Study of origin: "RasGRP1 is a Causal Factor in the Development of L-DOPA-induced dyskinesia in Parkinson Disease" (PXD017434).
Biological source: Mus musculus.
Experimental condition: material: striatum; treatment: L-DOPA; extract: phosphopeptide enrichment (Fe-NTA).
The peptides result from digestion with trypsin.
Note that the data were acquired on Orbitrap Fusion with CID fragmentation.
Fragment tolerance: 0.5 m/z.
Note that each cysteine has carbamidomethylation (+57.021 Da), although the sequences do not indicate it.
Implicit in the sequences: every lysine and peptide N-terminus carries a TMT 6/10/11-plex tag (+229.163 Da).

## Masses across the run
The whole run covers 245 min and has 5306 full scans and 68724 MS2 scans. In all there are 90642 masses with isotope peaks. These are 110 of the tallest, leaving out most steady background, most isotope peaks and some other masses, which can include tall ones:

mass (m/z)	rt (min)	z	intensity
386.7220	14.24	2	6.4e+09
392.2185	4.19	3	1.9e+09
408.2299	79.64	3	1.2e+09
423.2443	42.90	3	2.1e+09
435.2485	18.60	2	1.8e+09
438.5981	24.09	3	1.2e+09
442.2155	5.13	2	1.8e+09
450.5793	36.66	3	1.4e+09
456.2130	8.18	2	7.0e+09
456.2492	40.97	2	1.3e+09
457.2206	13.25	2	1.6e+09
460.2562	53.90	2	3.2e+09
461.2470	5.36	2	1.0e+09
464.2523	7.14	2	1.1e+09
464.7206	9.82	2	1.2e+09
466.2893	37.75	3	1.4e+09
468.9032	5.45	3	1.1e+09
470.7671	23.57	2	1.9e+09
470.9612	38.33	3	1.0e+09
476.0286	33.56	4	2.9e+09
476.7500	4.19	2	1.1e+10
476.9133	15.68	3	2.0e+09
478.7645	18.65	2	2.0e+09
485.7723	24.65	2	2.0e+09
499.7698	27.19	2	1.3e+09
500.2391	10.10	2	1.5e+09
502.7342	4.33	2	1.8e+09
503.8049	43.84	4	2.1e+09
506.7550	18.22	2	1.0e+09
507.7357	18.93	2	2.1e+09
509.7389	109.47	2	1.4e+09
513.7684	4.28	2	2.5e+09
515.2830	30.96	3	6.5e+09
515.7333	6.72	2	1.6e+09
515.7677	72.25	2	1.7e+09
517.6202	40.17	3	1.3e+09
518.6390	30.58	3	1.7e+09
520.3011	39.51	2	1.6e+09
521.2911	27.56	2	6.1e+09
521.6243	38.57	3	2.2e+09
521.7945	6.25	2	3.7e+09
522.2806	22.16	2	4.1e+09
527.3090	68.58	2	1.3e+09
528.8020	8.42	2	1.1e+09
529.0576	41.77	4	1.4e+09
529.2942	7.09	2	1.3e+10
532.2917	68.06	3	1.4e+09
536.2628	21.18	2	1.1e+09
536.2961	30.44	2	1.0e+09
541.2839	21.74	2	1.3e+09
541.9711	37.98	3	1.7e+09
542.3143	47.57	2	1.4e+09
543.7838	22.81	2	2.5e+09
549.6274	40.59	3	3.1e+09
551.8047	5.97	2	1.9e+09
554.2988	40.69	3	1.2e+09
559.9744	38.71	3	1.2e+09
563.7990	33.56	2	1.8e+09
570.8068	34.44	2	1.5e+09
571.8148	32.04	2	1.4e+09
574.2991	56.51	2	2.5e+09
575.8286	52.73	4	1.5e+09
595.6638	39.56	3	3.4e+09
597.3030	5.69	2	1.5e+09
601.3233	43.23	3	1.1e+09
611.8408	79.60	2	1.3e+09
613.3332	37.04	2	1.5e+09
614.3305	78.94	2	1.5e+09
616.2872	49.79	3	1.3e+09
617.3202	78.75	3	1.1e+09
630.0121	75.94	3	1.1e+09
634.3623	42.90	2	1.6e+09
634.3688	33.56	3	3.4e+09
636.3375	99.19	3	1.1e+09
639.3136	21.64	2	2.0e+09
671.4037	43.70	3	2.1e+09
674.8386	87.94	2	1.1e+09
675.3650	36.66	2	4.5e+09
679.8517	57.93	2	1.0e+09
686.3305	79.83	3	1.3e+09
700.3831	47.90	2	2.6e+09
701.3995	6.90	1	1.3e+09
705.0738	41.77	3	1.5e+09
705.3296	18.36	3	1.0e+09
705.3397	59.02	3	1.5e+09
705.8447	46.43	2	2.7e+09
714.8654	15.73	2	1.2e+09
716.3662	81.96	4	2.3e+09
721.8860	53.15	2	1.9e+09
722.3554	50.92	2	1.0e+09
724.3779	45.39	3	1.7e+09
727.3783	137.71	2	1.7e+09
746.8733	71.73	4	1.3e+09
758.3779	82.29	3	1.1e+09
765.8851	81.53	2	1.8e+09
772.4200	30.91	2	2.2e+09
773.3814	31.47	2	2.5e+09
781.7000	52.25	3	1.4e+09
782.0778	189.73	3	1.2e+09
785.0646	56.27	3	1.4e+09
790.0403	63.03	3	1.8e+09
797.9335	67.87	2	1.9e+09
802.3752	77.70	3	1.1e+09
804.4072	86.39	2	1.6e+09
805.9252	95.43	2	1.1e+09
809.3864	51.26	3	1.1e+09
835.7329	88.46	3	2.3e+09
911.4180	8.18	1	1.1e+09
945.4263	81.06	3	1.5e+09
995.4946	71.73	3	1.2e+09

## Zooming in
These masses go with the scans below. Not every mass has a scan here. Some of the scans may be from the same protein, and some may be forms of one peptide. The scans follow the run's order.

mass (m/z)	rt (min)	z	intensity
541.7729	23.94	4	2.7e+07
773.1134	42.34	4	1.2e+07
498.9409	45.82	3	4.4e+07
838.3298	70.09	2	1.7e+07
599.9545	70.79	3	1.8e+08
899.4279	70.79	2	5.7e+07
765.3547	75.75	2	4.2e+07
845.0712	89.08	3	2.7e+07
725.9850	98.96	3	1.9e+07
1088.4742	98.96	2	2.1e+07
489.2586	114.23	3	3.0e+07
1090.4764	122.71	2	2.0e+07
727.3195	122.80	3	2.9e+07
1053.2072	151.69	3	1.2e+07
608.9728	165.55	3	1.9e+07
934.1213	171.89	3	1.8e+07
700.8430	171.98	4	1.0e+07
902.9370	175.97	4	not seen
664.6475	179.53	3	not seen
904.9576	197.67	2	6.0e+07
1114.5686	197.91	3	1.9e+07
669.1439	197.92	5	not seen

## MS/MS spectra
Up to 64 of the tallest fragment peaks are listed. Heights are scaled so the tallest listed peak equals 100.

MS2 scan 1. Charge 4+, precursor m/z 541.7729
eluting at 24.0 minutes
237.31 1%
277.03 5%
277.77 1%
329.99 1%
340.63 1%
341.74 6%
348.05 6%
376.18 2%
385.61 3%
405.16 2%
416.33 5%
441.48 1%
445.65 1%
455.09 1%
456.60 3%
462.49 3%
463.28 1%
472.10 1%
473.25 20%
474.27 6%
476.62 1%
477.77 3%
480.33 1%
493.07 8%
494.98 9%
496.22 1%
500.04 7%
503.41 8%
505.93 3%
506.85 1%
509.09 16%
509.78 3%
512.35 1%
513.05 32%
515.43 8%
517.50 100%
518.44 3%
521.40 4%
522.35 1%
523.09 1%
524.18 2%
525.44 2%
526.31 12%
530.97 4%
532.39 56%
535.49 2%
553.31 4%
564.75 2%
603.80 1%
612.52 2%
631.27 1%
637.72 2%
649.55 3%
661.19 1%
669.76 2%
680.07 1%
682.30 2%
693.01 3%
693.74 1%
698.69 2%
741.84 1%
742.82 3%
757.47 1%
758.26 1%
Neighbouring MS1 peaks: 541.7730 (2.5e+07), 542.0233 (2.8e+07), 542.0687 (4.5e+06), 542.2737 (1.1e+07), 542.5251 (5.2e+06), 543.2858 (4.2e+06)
Candidate sequences:
1. SVHESGQNHRYS[Phospho]PK, 0.95
From: Neurabin-1 (Ppp1r9a, H3BJD6)
Marked peaks:
- y2, 473.25
- y8²⁺, 669.76
- y10³⁺, 494.98
- b2, 416.33
- b3, 553.31
- b4, 682.30
- b7²⁺, 477.77
- b11³⁺, 509.09
- y9-H3PO4²⁺, 649.55
- y10-H3PO4²⁺, 693.01
- parent-H3PO4⁴⁺, 517.50
- y2 M+1, 474.27

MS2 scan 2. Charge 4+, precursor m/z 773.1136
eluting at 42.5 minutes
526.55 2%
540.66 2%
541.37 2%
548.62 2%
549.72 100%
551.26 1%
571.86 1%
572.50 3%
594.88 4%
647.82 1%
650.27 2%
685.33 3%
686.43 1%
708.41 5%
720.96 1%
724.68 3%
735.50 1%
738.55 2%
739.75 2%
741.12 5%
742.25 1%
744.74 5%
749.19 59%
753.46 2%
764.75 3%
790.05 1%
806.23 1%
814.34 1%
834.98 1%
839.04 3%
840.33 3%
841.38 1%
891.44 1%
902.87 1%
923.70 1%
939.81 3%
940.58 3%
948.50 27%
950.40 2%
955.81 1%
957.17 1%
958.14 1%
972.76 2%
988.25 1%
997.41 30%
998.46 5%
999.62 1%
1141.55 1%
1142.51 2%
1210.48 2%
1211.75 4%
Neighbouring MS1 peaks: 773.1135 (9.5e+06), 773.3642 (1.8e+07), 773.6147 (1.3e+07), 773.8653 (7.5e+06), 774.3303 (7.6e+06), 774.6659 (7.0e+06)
Candidate sequences:
1. GGSSEELHDS[Phospho]PRDNSDPAKPGNER, 0.75
2. GGS[Phospho]SEELHDSPRDNSDPAKPGNER, 0.05
3. GGSS[Phospho]EELHDSPRDNSDPAKPGNER, 0.05
From: Hepatoma-derived growth factor-related protein 2 (Hdgfl2, Q3UMU9)
Marked peaks for the leading candidate:
- y8²⁺, 549.72
- y12²⁺, 764.75
- y14³⁺, 594.88
- b13²⁺, 839.04

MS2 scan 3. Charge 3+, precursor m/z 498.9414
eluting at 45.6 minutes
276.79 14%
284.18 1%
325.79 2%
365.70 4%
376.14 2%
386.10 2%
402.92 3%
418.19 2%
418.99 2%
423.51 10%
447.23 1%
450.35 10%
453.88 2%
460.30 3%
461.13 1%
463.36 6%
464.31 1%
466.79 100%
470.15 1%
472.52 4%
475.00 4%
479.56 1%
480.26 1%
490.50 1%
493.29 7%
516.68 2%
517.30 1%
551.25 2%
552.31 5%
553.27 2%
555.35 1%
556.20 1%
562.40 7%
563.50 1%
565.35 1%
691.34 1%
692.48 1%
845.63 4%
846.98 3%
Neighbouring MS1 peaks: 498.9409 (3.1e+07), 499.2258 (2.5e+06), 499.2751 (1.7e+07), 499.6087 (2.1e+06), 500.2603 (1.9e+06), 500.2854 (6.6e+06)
Candidate sequences:
1. RPS[Phospho]PGEVSK, 0.99
From: Neurabin-1 (Ppp1r9a, H3BJD6)
Marked peaks:
- y1, 376.14
- y2, 463.36
- y3, 562.40
- y6, 845.63
- y6²⁺, 423.51
- b5²⁺, 402.92
- b3-H3PO4, 552.31
- b3-H3PO4²⁺, 276.79
- b6-H3PO4²⁺, 418.19
- parent-H2O³⁺, 493.29
- y2 M+1, 464.31
- b3-H3PO4 M+1, 553.27
- y3 M+1, 563.50

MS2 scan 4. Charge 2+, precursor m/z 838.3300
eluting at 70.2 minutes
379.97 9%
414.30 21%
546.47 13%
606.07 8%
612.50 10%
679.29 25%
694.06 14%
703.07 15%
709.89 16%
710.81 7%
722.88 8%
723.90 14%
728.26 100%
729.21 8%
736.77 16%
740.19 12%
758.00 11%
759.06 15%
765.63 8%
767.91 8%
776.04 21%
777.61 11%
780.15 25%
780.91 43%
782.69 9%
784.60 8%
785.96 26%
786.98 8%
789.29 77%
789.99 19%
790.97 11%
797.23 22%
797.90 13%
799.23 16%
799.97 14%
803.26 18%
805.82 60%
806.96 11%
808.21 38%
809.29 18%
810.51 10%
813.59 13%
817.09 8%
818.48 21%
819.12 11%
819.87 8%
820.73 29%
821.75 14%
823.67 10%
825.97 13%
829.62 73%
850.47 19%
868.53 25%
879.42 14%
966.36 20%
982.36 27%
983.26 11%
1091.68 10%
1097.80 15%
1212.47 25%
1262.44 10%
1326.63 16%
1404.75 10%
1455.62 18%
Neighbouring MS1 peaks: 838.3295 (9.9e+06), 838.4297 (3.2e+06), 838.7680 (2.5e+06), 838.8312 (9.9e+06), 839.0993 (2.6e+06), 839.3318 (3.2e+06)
Candidate sequences:
1. LAS[Phospho]ESANDDNEDS, 0.98
From: Hepatoma-derived growth factor-related protein 2 (Hdgfl2, Q3UMU9)
Marked peaks:
- y7, 808.21
- y8, 879.42
- y9, 966.36
- y11, 1262.44
- b2, 414.30
- b5, 797.23
- b6, 868.53
- b7, 982.36
- b9, 1212.47
- b10, 1326.63
- b11, 1455.62
- b4-H3PO4, 612.50
- b6-H2O, 850.47
- parent-H3PO4²⁺, 789.29
- parent-H2O²⁺, 829.62
- y7 M+1, 809.29
- b7 M+1, 983.26

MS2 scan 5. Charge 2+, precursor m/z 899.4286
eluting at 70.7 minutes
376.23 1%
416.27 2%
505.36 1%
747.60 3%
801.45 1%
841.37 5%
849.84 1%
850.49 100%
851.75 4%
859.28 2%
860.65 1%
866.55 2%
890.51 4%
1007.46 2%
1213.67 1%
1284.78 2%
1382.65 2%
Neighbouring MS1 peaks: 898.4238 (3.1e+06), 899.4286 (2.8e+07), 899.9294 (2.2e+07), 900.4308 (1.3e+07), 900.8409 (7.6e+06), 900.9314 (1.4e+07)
Candidate sequences:
1. ADAHS[Phospho]MELEEK, 0.99
From: Secretogranin-1 (Chgb, P16014)
Marked peaks:
- y1, 376.23
- y2, 505.36
- y4, 747.60
- b2, 416.27
- y8-H3PO4, 1213.67
- y9-H3PO4, 1284.78
- parent-H3PO4²⁺, 850.49
- parent-H2O²⁺, 890.51

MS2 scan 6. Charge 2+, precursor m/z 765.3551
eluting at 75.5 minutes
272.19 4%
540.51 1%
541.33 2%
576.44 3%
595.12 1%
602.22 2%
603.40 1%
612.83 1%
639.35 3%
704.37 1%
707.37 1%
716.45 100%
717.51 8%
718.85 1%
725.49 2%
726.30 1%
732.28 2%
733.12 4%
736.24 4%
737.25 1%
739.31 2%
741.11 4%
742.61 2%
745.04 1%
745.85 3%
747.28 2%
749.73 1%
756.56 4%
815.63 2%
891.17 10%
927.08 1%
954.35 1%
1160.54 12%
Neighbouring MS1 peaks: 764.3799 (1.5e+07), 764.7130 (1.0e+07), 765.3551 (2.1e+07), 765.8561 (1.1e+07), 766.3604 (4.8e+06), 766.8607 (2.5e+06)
Candidate sequences:
1. GSSDSLDSLS[Phospho]PR, 0.75
2. GSSDSLDS[Phospho]LSPR, 0.15
From: Neurabin-1 (Ppp1r9a, H3BJD6)
Marked peaks for the leading candidate:
- y2, 272.19
- y5, 639.35
- b4, 576.44
- b7, 891.17
- y5-H3PO4, 541.33
- y6-H2O, 736.24
- b10-H3PO4, 1160.54
- parent-H3PO4²⁺, 716.45
- parent-H2O²⁺, 756.56

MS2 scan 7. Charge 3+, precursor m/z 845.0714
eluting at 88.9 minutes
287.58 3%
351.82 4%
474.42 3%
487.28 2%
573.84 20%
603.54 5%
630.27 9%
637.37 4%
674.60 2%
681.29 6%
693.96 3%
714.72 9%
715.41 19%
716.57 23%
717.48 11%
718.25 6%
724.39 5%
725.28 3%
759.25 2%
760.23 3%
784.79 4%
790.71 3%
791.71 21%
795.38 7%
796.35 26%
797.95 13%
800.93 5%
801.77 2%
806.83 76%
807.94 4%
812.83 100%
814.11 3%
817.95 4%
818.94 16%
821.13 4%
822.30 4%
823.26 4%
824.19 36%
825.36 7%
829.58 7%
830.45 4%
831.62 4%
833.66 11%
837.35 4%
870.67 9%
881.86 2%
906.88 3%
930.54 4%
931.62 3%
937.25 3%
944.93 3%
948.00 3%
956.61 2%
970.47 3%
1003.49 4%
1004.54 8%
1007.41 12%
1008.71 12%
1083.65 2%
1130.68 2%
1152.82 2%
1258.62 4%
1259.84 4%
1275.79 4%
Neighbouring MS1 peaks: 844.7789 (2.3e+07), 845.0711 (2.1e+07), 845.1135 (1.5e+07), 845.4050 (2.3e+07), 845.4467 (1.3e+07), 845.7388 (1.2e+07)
Candidate sequences:
1. KDLTGGDLTS[Phospho]PDASASSCGR, 0.90
2. KDLTGGDLT[Phospho]SPDASASSCGR, 0.05
From: Neurabin-1 (Ppp1r9a, H3BJD6)
Marked peaks for the leading candidate:
- y6, 637.37
- y7, 724.39
- y8, 795.38
- y10, 1007.41
- b5-NH3, 956.61
- b10-H3PO4²⁺, 715.41
- b12-H3PO4²⁺, 821.13
- parent-H3PO4³⁺, 812.83

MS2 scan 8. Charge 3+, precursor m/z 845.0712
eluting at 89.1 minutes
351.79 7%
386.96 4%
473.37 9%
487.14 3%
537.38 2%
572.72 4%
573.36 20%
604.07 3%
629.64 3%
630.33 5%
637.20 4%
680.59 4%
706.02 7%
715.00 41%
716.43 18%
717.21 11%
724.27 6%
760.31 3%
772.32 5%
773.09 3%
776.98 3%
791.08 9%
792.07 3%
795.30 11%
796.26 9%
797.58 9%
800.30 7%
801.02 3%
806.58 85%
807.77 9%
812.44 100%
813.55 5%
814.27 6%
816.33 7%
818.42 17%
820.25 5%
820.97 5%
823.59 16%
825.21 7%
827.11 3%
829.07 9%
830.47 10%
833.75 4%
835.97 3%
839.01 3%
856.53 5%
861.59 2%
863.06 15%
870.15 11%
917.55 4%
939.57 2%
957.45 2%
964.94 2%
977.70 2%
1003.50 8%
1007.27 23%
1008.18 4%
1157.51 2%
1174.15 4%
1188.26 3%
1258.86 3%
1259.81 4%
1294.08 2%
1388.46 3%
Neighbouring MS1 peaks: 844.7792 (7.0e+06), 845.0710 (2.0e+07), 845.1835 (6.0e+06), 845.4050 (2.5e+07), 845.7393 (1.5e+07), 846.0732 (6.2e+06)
The same precursor as scan 7 and at about the same time. The peaks in common include that scan's y6, y7, y8 and y10.
Candidate sequences:
1. KDLTGGDLTS[Phospho]PDASASSCGR, 0.98
From: Neurabin-1 (Ppp1r9a, H3BJD6)
Marked peaks:
- y6, 637.20
- y7, 724.27
- y8, 795.30
- y10, 1007.27
- y13, 1388.46
- b2²⁺, 351.79
- b7²⁺, 573.36
- b8, 1258.86
- b9²⁺, 680.59
- b12²⁺, 870.15
- y16-H3PO4²⁺, 760.31
- b3-H2O, 797.58
- b10-H3PO4²⁺, 715.00
- b12-H3PO4²⁺, 820.97
- b13-H3PO4²⁺, 856.53
- y10 M+1, 1008.18

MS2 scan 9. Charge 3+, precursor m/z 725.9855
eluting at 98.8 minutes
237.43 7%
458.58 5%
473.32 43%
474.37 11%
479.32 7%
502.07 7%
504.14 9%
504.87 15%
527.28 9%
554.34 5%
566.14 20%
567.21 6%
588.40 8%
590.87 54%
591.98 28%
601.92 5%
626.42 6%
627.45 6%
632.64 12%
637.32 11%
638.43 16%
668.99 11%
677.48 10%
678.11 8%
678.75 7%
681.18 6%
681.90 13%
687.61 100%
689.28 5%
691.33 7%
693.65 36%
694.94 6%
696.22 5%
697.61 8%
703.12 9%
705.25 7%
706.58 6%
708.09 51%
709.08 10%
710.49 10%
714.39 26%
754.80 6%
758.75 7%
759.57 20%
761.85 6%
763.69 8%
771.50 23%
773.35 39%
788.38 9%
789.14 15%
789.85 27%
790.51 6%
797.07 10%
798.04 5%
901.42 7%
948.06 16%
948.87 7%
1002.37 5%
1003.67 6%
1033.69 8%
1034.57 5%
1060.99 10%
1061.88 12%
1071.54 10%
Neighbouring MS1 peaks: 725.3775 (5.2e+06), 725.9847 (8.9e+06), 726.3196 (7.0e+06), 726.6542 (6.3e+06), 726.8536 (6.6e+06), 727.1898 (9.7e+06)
Relative to scan 8, the neutral mass is about 357.26 Da lighter. Shared peaks include that scan's y6. Moved by the same mass, divided by the ion's charge: scan 8's b8 to 901.42 (b7 here), b12²⁺ to 691.33 (b11²⁺ here).
Candidate sequences:
1. DLTGGDLTS[Phospho]PDASASSCGR, 0.90
2. DLTGGDLTSPDAS[Phospho]ASSCGR, 0.05
From: Neurabin-1 (Ppp1r9a, H3BJD6)
Marked peaks for the leading candidate:
- y4, 479.32
- y5, 566.14
- y6, 637.32
- y10²⁺, 504.14
- y12²⁺, 638.43
- y13²⁺, 694.94
- b6, 788.38
- b7, 901.42
- b8, 1002.37
- b11²⁺, 691.33
- b9-H3PO4, 1071.54
- b12-H3PO4²⁺, 678.11
- b14-H2O²⁺, 797.07
- parent-H3PO4³⁺, 693.65
- y5 M+1, 567.21

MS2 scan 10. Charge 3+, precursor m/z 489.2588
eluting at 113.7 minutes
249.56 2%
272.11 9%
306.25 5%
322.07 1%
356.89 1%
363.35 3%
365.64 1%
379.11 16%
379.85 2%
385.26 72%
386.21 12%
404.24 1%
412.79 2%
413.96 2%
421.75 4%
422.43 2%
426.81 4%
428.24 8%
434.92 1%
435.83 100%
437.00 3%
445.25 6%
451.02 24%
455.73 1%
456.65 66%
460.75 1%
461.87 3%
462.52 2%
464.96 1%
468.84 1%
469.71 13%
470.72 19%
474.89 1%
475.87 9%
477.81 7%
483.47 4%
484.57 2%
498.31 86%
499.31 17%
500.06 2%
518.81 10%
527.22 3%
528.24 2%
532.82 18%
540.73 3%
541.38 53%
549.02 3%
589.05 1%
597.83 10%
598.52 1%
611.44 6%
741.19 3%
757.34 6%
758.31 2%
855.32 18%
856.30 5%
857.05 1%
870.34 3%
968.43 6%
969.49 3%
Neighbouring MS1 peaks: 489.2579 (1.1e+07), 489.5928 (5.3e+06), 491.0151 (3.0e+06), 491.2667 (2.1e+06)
Candidate sequences:
1. SAS[Phospho]ADNLILPR, 0.80
2. S[Phospho]ASADNLILPR, 0.20
From: Cyclin-Y (Ccny, Q8BGU5)
Marked peaks for the leading candidate:
- y2, 272.11
- y3, 385.26
- y4, 498.31
- y5, 611.44
- y5²⁺, 306.25
- y6²⁺, 363.35
- b5, 741.19
- b6, 855.32
- b6²⁺, 428.24
- b7, 968.43
- b8²⁺, 541.38
- b6-H3PO4, 757.34
- b6-H3PO4²⁺, 379.11
- b7-H3PO4²⁺, 435.83
- b7-H2O²⁺, 475.87
- b9-H3PO4²⁺, 549.02
- a3, 527.22
- b9²⁺ or b10-H3PO4²⁺, 597.83
- parent-H3PO4³⁺, 456.65
- y3 M+1, 386.21
- y4 M+1, 499.31
- b6-H3PO4 M+1, 758.31
- b6 M+1, 856.30
- b7 M+1, 969.49

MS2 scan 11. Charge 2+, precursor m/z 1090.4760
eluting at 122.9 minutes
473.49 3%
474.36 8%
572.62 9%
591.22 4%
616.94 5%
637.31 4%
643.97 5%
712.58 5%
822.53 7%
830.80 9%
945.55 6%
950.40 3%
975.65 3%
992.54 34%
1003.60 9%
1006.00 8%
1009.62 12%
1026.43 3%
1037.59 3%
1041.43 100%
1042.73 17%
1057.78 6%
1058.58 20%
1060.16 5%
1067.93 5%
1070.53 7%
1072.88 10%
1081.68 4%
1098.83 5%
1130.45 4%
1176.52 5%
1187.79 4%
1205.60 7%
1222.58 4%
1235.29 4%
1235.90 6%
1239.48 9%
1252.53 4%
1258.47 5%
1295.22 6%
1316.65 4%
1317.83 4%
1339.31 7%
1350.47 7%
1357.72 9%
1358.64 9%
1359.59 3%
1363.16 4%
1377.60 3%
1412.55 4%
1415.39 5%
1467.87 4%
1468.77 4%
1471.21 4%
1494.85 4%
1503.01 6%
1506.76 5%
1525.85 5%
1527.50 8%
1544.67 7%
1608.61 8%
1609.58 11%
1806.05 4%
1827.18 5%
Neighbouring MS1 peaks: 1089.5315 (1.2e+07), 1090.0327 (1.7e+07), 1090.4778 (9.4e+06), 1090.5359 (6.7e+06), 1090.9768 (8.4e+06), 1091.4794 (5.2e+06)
Candidate sequences:
1. GGS[Phospho]S[Phospho]GEELEDEEPVK, 0.98
From: Hepatoma-derived growth factor-related protein 2 (Hdgfl2, Q3UMU9)
Marked peaks:
- y3, 572.62
- y5, 830.80
- y6, 945.55
- y8, 1187.79
- y9, 1316.65
- y11, 1503.01
- b10, 1350.47
- b12, 1608.61
- y7-NH3, 1057.78
- b5-H3PO4, 637.31
- b10-H3PO4, 1252.53
- parent-H3PO4²⁺, 1041.43
- parent-H2O²⁺, 1081.68
- y9 M+1, 1317.83

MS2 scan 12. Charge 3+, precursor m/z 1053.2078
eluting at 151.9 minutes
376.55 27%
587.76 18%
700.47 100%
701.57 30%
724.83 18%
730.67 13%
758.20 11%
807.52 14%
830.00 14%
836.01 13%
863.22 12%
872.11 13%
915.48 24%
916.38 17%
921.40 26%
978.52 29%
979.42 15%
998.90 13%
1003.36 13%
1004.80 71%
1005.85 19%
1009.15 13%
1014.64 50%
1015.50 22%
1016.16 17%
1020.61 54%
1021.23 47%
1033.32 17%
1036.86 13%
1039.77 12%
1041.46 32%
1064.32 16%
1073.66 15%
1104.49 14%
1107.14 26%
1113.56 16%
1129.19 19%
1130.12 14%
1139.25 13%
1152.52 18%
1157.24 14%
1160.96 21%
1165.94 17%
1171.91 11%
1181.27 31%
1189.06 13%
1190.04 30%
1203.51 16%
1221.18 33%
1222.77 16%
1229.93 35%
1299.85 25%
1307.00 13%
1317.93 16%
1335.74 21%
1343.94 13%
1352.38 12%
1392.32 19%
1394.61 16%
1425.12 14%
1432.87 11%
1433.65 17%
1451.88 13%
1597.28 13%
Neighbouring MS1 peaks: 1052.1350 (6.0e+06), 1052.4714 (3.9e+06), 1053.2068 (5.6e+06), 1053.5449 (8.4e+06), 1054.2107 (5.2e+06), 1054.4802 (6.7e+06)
Candidate sequences:
1. KYSSCST[Phospho]IFLDDSTVSQPNLK, 0.55
2. KYSSCS[Phospho]TIFLDDSTVSQPNLK, 0.15
3. KYSS[Phospho]CSTIFLDDSTVSQPNLK, 0.10
4. KYS[Phospho]SCSTIFLDDSTVSQPNLK, 0.10
From: Cyclin-Y (Ccny, Q8BGU5)
Marked peaks for the leading candidate:
- y4, 700.47
- y6, 915.48
- y7, 1014.64
- y10, 1317.93
- y11, 1432.87
- y18²⁺, 1160.96
- b11²⁺, 921.40
- b12²⁺, 978.52
- b16²⁺, 1165.94
- b17²⁺, 1229.93
- b9-H3PO4²⁺, 758.20
- b11-H3PO4²⁺, 872.11
- parent-H3PO4³⁺, 1020.61
- y4 M+1, 701.57
- y6 M+1, 916.38
- y7 M+1, 1015.50

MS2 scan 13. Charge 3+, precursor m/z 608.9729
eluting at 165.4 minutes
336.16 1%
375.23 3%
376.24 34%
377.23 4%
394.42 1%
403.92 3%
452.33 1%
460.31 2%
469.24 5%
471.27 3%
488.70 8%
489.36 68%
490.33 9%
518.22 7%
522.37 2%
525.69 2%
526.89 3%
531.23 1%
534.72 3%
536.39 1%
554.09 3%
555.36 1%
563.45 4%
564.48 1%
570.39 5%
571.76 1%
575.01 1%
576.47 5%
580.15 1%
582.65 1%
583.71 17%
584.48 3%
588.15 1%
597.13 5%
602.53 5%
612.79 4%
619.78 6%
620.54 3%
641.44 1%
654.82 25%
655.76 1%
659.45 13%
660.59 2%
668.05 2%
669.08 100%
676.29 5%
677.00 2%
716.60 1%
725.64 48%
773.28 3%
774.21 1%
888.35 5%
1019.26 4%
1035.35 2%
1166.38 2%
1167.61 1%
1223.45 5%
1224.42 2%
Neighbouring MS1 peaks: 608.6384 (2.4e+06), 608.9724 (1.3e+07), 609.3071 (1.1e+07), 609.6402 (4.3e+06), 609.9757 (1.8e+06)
Candidate sequences:
1. AS[Phospho]SFADM[Oxidation]MGILK, 0.40
2. ASS[Phospho]FADM[Oxidation]MGILK, 0.40
3. AS[Phospho]SFADMM[Oxidation]GILK, 0.15
From: Mitochondrial fission regulator 1-like (Mtfr1l, Q9CWE0)
Marked peaks for the leading candidate:
- y1, 376.24
- y2, 489.36
- y3, 602.53
- y4, 659.45
- y7²⁺, 526.89
- b5, 773.28
- b6, 888.35
- b7, 1035.35
- b8, 1166.38
- b8²⁺, 583.71
- b9, 1223.45
- b10²⁺, 669.08
- b11²⁺, 725.64
- y2-H2O, 471.27
- b8-H3PO4²⁺, 534.72
- b9-H3PO4²⁺, 563.45
- b10-H3PO4²⁺, 619.78
- b11-H3PO4²⁺, 676.29
- y1 M+1, 377.23
- y2 M+1, 490.33
- y4 M+1, 660.59
- b5 M+1, 774.21
- b9 M+1, 1224.42

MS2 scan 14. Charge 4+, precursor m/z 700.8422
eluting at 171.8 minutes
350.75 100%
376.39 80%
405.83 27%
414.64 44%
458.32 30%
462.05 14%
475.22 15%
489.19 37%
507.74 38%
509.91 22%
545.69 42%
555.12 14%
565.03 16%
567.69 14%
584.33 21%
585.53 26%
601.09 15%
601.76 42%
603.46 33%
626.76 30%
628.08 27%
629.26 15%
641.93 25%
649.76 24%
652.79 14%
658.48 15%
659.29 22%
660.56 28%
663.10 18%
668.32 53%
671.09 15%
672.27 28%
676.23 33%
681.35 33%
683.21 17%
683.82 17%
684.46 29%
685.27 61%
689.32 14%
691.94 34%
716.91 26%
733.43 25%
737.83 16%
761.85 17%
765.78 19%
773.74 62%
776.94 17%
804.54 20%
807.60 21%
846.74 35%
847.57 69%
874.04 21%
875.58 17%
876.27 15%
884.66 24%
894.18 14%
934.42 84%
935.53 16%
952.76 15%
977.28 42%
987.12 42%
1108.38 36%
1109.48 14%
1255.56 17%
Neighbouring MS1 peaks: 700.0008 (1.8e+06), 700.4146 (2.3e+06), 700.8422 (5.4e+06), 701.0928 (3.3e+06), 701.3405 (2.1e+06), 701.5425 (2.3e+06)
Candidate sequences:
1. Y[Phospho]SSCSTIFLDDSTVSQPNLK, 0.90
From: Cyclin-Y (Ccny, Q8BGU5)
Marked peaks:
- y1, 376.39
- y2, 489.19
- y3, 603.46
- y4²⁺, 350.75
- y6²⁺, 458.32
- y10²⁺, 659.29
- y11²⁺, 716.91
- y12²⁺, 773.74
- y13²⁺, 846.74
- b7, 1108.38
- b8, 1255.56
- b15²⁺, 987.12
- b5-H2O, 876.27
- b10-H2O²⁺, 733.43
- b14-H2O²⁺, 934.42
- b5 or b13²⁺, 894.18
- b7 M+1, 1109.48

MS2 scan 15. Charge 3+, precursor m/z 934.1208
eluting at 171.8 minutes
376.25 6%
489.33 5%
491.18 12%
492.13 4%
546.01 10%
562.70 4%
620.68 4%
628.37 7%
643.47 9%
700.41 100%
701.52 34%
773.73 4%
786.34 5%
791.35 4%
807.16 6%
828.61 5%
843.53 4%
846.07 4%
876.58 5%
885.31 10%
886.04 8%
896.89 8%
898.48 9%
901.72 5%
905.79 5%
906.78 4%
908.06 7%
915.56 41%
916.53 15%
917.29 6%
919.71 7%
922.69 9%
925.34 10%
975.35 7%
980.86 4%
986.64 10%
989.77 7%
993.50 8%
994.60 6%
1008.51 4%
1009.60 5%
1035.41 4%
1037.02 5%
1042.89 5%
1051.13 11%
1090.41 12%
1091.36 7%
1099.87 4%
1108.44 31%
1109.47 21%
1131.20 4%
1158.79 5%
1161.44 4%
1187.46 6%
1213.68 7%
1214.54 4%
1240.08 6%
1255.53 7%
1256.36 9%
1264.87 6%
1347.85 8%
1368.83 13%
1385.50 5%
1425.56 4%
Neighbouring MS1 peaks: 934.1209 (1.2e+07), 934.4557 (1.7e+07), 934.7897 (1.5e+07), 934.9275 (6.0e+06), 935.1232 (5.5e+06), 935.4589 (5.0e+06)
Candidate sequences:
1. Y[Phospho]SSCSTIFLDDSTVSQPNLK, 0.45
2. YS[Phospho]SCSTIFLDDSTVSQPNLK, 0.15
3. YSS[Phospho]CSTIFLDDSTVSQPNLK, 0.15
4. YSSCS[Phospho]TIFLDDSTVSQPNLK, 0.10
From: Cyclin-Y (Ccny, Q8BGU5)
Marked peaks for the leading candidate:
- y1, 376.25
- y2, 489.33
- y4, 700.41
- y5, 828.61
- y6, 915.56
- b4, 807.16
- b7, 1108.44
- b8, 1255.53
- b9, 1368.83
- b12²⁺, 843.53
- b16²⁺, 1051.13
- y6-NH3, 898.48
- b13-H2O²⁺ or b13-NH3²⁺, 885.31
- b7-H2O or b17-H2O²⁺, 1090.41
- y4 M+1, 701.52
- y6 M+1, 916.53
- b7 M+1, 1109.47

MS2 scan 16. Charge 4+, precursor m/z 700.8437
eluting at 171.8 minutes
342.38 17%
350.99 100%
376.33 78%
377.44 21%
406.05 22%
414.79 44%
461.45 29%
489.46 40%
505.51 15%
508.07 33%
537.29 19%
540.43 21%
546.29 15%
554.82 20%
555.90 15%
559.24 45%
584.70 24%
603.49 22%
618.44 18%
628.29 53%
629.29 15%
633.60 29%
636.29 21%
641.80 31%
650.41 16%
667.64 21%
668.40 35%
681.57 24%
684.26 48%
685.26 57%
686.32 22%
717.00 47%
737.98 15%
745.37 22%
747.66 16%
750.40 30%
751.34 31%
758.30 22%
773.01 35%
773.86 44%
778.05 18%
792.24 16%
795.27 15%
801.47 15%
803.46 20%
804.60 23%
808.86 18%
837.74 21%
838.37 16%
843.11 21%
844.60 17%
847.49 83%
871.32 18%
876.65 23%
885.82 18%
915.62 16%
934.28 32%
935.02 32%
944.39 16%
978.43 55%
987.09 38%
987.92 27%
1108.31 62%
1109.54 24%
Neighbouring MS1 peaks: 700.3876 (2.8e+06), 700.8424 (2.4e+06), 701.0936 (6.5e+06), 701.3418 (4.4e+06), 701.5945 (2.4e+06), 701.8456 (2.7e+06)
Candidate sequences:
1. YS[Phospho]SCSTIFLDDSTVSQPNLK, 0.25
2. Y[Phospho]SSCSTIFLDDSTVSQPNLK, 0.25
3. YSS[Phospho]CSTIFLDDSTVSQPNLK, 0.20
4. YSSCS[Phospho]TIFLDDSTVSQPNLK, 0.20
From: Cyclin-Y (Ccny, Q8BGU5)
Marked peaks for the leading candidate:
- y1, 376.33
- y2, 489.46
- y3, 603.49
- y4²⁺, 350.99
- y5²⁺, 414.79
- y6, 915.62
- y7²⁺, 508.07
- y11²⁺, 717.00
- y12²⁺, 773.86
- b7, 1108.31
- b15²⁺, 987.09
- y1 M+1, 377.44

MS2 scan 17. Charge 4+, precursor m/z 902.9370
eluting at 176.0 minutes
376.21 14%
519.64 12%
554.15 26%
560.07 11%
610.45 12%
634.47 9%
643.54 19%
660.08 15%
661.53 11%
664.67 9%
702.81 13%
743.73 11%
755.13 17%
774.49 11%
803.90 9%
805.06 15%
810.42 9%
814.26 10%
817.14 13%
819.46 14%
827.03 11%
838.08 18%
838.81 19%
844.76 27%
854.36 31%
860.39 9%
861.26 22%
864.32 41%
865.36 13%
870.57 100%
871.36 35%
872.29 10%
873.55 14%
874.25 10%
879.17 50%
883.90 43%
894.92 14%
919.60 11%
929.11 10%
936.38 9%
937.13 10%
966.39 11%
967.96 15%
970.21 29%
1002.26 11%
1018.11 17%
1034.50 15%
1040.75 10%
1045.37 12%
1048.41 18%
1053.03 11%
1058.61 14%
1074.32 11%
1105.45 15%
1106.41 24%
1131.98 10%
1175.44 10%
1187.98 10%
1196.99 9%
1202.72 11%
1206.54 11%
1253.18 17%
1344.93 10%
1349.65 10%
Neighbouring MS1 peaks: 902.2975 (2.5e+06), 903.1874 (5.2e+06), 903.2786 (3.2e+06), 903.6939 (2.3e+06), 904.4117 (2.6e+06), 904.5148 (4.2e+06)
Candidate sequences:
1. LTESMTNVLEGDSMDQDVES[Phospho]PVAIHQPK, 0.90
From: G protein-activated inward rectifier potassium channel 2 (Kcnj6, Q0VB45)
Marked peaks:
- y1, 376.21
- y8²⁺, 560.07
- y9²⁺, 643.54
- y14²⁺, 936.38
- y15²⁺, 1002.26
- y16²⁺, 1045.37
- y18²⁺, 1131.98
- b8, 1105.45
- b17²⁺, 1048.41
- b20-H3PO4²⁺, 1196.99

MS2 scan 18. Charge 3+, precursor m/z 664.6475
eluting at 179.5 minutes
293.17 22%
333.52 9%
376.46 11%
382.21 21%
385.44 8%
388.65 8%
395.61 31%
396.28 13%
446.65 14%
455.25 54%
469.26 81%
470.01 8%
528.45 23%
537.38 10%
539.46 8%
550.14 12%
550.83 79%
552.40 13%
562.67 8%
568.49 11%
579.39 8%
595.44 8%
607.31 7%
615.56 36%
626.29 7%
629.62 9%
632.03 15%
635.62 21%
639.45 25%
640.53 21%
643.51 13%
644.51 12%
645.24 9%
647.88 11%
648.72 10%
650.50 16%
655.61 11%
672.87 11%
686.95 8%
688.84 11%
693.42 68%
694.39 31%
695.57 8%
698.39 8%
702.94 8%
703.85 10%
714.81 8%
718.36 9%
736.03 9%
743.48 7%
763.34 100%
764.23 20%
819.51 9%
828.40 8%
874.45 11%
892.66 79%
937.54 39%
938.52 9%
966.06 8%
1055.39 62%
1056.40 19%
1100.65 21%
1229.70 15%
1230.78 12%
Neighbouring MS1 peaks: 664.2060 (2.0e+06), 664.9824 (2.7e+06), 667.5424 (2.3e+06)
Candidate sequences:
1. FAMNPFYEPNS[Phospho]PIR, 0.99
From: Trafficking protein particle complex subunit 2 (Trappc2, Q9CQP2)
Marked peaks:
- y3, 385.44
- y4, 552.40
- y6, 763.34
- y6²⁺, 382.21
- y7, 892.66
- y7²⁺, 446.65
- y8, 1055.39
- y8²⁺, 528.45
- y10²⁺, 650.50
- b3, 579.39
- b4, 693.42
- b6, 937.54
- b6²⁺, 469.26
- b7, 1100.65
- b7²⁺, 550.83
- b8, 1229.70
- b8²⁺, 615.56
- y5-H3PO4, 568.49
- parent-H3PO4³⁺, 632.03
- b4 M+1, 694.39
- y6 M+1, 764.23
- b6 M+1, 938.52
- y8 M+1, 1056.40
- b8 M+1, 1230.78

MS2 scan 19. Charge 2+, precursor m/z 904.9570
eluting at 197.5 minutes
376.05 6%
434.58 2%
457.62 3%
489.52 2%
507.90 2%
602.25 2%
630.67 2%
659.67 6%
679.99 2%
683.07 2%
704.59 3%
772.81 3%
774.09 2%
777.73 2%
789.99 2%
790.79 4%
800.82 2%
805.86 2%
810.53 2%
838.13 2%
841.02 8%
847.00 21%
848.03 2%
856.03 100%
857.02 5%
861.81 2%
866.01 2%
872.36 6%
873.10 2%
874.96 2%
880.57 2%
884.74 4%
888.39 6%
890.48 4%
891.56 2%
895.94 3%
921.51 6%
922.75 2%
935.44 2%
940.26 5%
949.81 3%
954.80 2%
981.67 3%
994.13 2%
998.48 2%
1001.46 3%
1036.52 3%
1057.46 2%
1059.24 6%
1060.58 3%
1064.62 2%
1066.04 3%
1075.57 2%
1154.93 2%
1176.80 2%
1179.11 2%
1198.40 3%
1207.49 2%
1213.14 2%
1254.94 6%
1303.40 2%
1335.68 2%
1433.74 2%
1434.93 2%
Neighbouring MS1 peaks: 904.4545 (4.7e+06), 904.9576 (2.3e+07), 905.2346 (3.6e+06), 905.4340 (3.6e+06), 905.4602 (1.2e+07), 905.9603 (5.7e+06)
Candidate sequences:
1. ASS[Phospho]FADMMGILK, 0.65
2. AS[Phospho]SFADMMGILK, 0.30
From: Mitochondrial fission regulator 1-like (Mtfr1l, Q9CWE0)
Marked peaks for the leading candidate:
- y2, 489.52
- y4, 659.67
- y5, 790.79
- y7, 1036.52
- y9, 1254.94
- b6, 888.39
- b9, 1207.49
- b11, 1433.74
- b7-H2O, 1001.46
- b11-H3PO4, 1335.68
- parent-H3PO4²⁺, 856.03
- b11 M+1, 1434.93

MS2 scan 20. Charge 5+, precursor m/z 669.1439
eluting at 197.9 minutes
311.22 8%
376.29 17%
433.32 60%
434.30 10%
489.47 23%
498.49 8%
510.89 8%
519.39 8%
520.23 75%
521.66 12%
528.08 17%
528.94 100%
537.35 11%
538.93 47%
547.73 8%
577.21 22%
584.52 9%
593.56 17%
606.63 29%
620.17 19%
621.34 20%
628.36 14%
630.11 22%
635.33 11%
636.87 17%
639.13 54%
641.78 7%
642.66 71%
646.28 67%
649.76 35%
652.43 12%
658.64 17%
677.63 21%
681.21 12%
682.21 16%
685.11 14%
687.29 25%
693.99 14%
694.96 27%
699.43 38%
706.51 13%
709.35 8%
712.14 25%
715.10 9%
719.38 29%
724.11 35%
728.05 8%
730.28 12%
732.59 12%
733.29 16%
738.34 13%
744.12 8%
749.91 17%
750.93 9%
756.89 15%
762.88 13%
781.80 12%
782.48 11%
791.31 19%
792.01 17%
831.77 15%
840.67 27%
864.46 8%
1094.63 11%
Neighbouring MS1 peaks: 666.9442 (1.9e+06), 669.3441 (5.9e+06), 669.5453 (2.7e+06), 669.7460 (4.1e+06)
Candidate sequences:
1. TEAVS[Phospho]PTVSQLSAVFENSEPPGALTSGK, 0.80
From: Neurabin-1 (Ppp1r9a, H3BJD6), if the peptide is right
Marked peaks:
- y1, 376.29
- y2, 433.32
- y3, 520.23
- y4, 621.34
- y4²⁺, 311.22
- y9²⁺, 528.94
- y12²⁺, 693.99
- b4, 630.11
- b14²⁺, 840.67
- b5-H3PO4, 699.43
- b8 or b19-H3PO4²⁺, 1094.63
- parent-H3PO4⁵⁺, 649.76
- y2 M+1, 434.30

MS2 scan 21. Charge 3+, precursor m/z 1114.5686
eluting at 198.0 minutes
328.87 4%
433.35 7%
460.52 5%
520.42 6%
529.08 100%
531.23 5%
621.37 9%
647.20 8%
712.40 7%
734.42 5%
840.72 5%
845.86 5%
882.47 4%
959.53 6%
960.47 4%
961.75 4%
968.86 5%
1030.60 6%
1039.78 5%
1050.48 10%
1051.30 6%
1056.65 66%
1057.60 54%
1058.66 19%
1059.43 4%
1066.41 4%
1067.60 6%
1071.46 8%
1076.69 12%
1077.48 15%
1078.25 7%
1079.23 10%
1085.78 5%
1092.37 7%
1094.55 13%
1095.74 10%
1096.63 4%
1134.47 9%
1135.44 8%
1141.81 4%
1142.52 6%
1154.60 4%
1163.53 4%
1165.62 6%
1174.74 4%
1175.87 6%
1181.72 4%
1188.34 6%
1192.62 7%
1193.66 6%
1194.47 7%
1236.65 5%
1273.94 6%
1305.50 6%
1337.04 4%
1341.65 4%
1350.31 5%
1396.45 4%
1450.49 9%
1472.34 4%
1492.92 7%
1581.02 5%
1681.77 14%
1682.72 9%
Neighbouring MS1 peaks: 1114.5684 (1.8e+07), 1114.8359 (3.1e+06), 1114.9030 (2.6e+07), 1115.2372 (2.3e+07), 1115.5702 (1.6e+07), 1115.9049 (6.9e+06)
Candidate sequences:
1. TEAVS[Phospho]PTVSQLSAVFENSEPPGALTSGK, 0.85
From: Neurabin-1 (Ppp1r9a, H3BJD6)
Marked peaks:
- y2, 433.35
- y3, 520.42
- y4, 621.37
- y5, 734.42
- y8, 959.53
- y9, 1056.65
- y9²⁺, 529.08
- b3, 531.23
- b8, 1094.55
- b9, 1181.72
- b18²⁺, 1079.23
- b8-H2O, 1076.69
- b8-NH3, 1077.48
- b9-H2O, 1163.53
- b19-H2O²⁺, 1134.47
- y9 M+1, 1057.60
- b8 M+1, 1095.74

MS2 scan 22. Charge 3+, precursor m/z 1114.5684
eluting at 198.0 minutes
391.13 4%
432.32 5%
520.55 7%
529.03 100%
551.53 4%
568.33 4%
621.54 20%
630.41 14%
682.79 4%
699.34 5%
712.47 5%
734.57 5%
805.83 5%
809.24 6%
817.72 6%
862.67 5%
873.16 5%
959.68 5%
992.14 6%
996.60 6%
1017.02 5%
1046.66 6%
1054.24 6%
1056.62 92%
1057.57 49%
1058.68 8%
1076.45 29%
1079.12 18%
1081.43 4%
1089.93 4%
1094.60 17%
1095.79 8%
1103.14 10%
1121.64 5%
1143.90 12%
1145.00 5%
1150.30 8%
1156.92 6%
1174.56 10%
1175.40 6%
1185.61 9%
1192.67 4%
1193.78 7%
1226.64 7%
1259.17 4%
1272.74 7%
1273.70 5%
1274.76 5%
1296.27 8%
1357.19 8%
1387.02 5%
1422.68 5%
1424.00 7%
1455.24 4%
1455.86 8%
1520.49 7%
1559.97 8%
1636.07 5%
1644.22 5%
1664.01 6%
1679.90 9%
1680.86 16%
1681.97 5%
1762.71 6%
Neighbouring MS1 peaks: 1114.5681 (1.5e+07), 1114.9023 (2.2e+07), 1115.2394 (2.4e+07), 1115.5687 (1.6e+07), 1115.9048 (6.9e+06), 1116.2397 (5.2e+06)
The same precursor as scan 21 and at about the same time. Shared peaks include scan 21's b8, b18²⁺, y3, y4, y5, y8, y9 and y9²⁺.
Candidate sequences:
1. TEAVS[Phospho]PTVSQLSAVFENSEPPGALTSGK, 0.90
From: Neurabin-1 (Ppp1r9a, H3BJD6)
Marked peaks:
- y3, 520.55
- y4, 621.54
- y5, 734.57
- y7, 862.67
- y8, 959.68
- y9, 1056.62
- y9²⁺, 529.03
- y10, 1185.61
- y11, 1272.74
- y18²⁺, 1017.02
- y19²⁺, 1081.43
- y21²⁺, 1174.56
- b4, 630.41
- b8, 1094.60
- b11, 1422.68
- b14, 1679.90
- b18²⁺, 1079.12
- b19²⁺, 1143.90
- b26²⁺, 1455.24
- b5-H3PO4, 699.34
- b8-H3PO4, 996.60
- b8-H2O, 1076.45
- a2, 432.32
- y9 M+1, 1057.57
- b8 M+1, 1095.79
- y11 M+1, 1273.70

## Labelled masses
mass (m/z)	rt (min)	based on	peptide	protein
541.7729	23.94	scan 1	SVHESGQNHRYS[Phospho]PK	Ppp1r9a
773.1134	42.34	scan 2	GGSSEELHDS[Phospho]PRDNSDPAKPGNER (site uncertain)	Hdgfl2
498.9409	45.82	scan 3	RPS[Phospho]PGEVSK	Ppp1r9a
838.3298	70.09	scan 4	LAS[Phospho]ESANDDNEDS	Hdgfl2
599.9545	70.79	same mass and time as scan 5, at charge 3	ADAHS[Phospho]MELEEK	Chgb
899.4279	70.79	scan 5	ADAHS[Phospho]MELEEK	Chgb
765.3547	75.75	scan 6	GSSDSLDSLS[Phospho]PR (site uncertain)	Ppp1r9a
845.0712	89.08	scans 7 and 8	KDLTGGDLTS[Phospho]PDASASSCGR	Ppp1r9a
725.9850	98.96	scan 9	DLTGGDLTS[Phospho]PDASASSCGR (site uncertain)	Ppp1r9a
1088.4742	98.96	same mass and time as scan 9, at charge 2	DLTGGDLTS[Phospho]PDASASSCGR (site uncertain)	Ppp1r9a
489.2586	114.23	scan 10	SAS[Phospho]ADNLILPR (site uncertain)	Ccny
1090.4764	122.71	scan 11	GGS[Phospho]S[Phospho]GEELEDEEPVK	Hdgfl2
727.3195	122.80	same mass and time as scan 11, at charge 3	GGS[Phospho]S[Phospho]GEELEDEEPVK	Hdgfl2
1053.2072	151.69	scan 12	KYSSCST[Phospho]IFLDDSTVSQPNLK (site uncertain)	Ccny
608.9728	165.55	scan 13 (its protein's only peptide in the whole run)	AS[Phospho]SFADM[Oxidation]MGILK (site uncertain)	Mtfr1l (rests on one peptide)
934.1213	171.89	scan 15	Y[Phospho]SSCSTIFLDDSTVSQPNLK (site uncertain)	Ccny
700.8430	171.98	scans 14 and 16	Y[Phospho]SSCSTIFLDDSTVSQPNLK	Ccny
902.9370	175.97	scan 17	LTESMTNVLEGDSMDQDVES[Phospho]PVAIHQPK	Kcnj6
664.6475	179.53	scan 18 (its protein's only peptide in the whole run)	FAMNPFYEPNS[Phospho]PIR	Trappc2 (rests on one peptide)
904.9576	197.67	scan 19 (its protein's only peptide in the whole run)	ASS[Phospho]FADMMGILK (site uncertain)	Mtfr1l (rests on one peptide)
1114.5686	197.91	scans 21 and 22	TEAVS[Phospho]PTVSQLSAVFENSEPPGALTSGK	Ppp1r9a
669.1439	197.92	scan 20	TEAVS[Phospho]PTVSQLSAVFENSEPPGALTSGK (uncertain)	Ppp1r9a, if the peptide is right

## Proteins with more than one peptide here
- Scans 1, 3, 6, 7, 8, 9, 21 and 22: 6 peptides of Neurabin-1 (Ppp1r9a, H3BJD6). These scans cover residues 149-162, 183-222, 363-382 and 839-847 of its 1292 residues. Scan 20 may belong here too.
- Scans 2, 4 and 11: 3 peptides of Hepatoma-derived growth factor-related protein 2 (Hdgfl2, Q3UMU9). These scans cover residues 364-378, 626-649 and 657-669 of its 669 residues.
- Scans 10, 12, 14, 15 and 16: 3 peptides of Cyclin-Y (Ccny, Q8BGU5). These scans cover residues 97-117 and 324-334 of its 341 residues.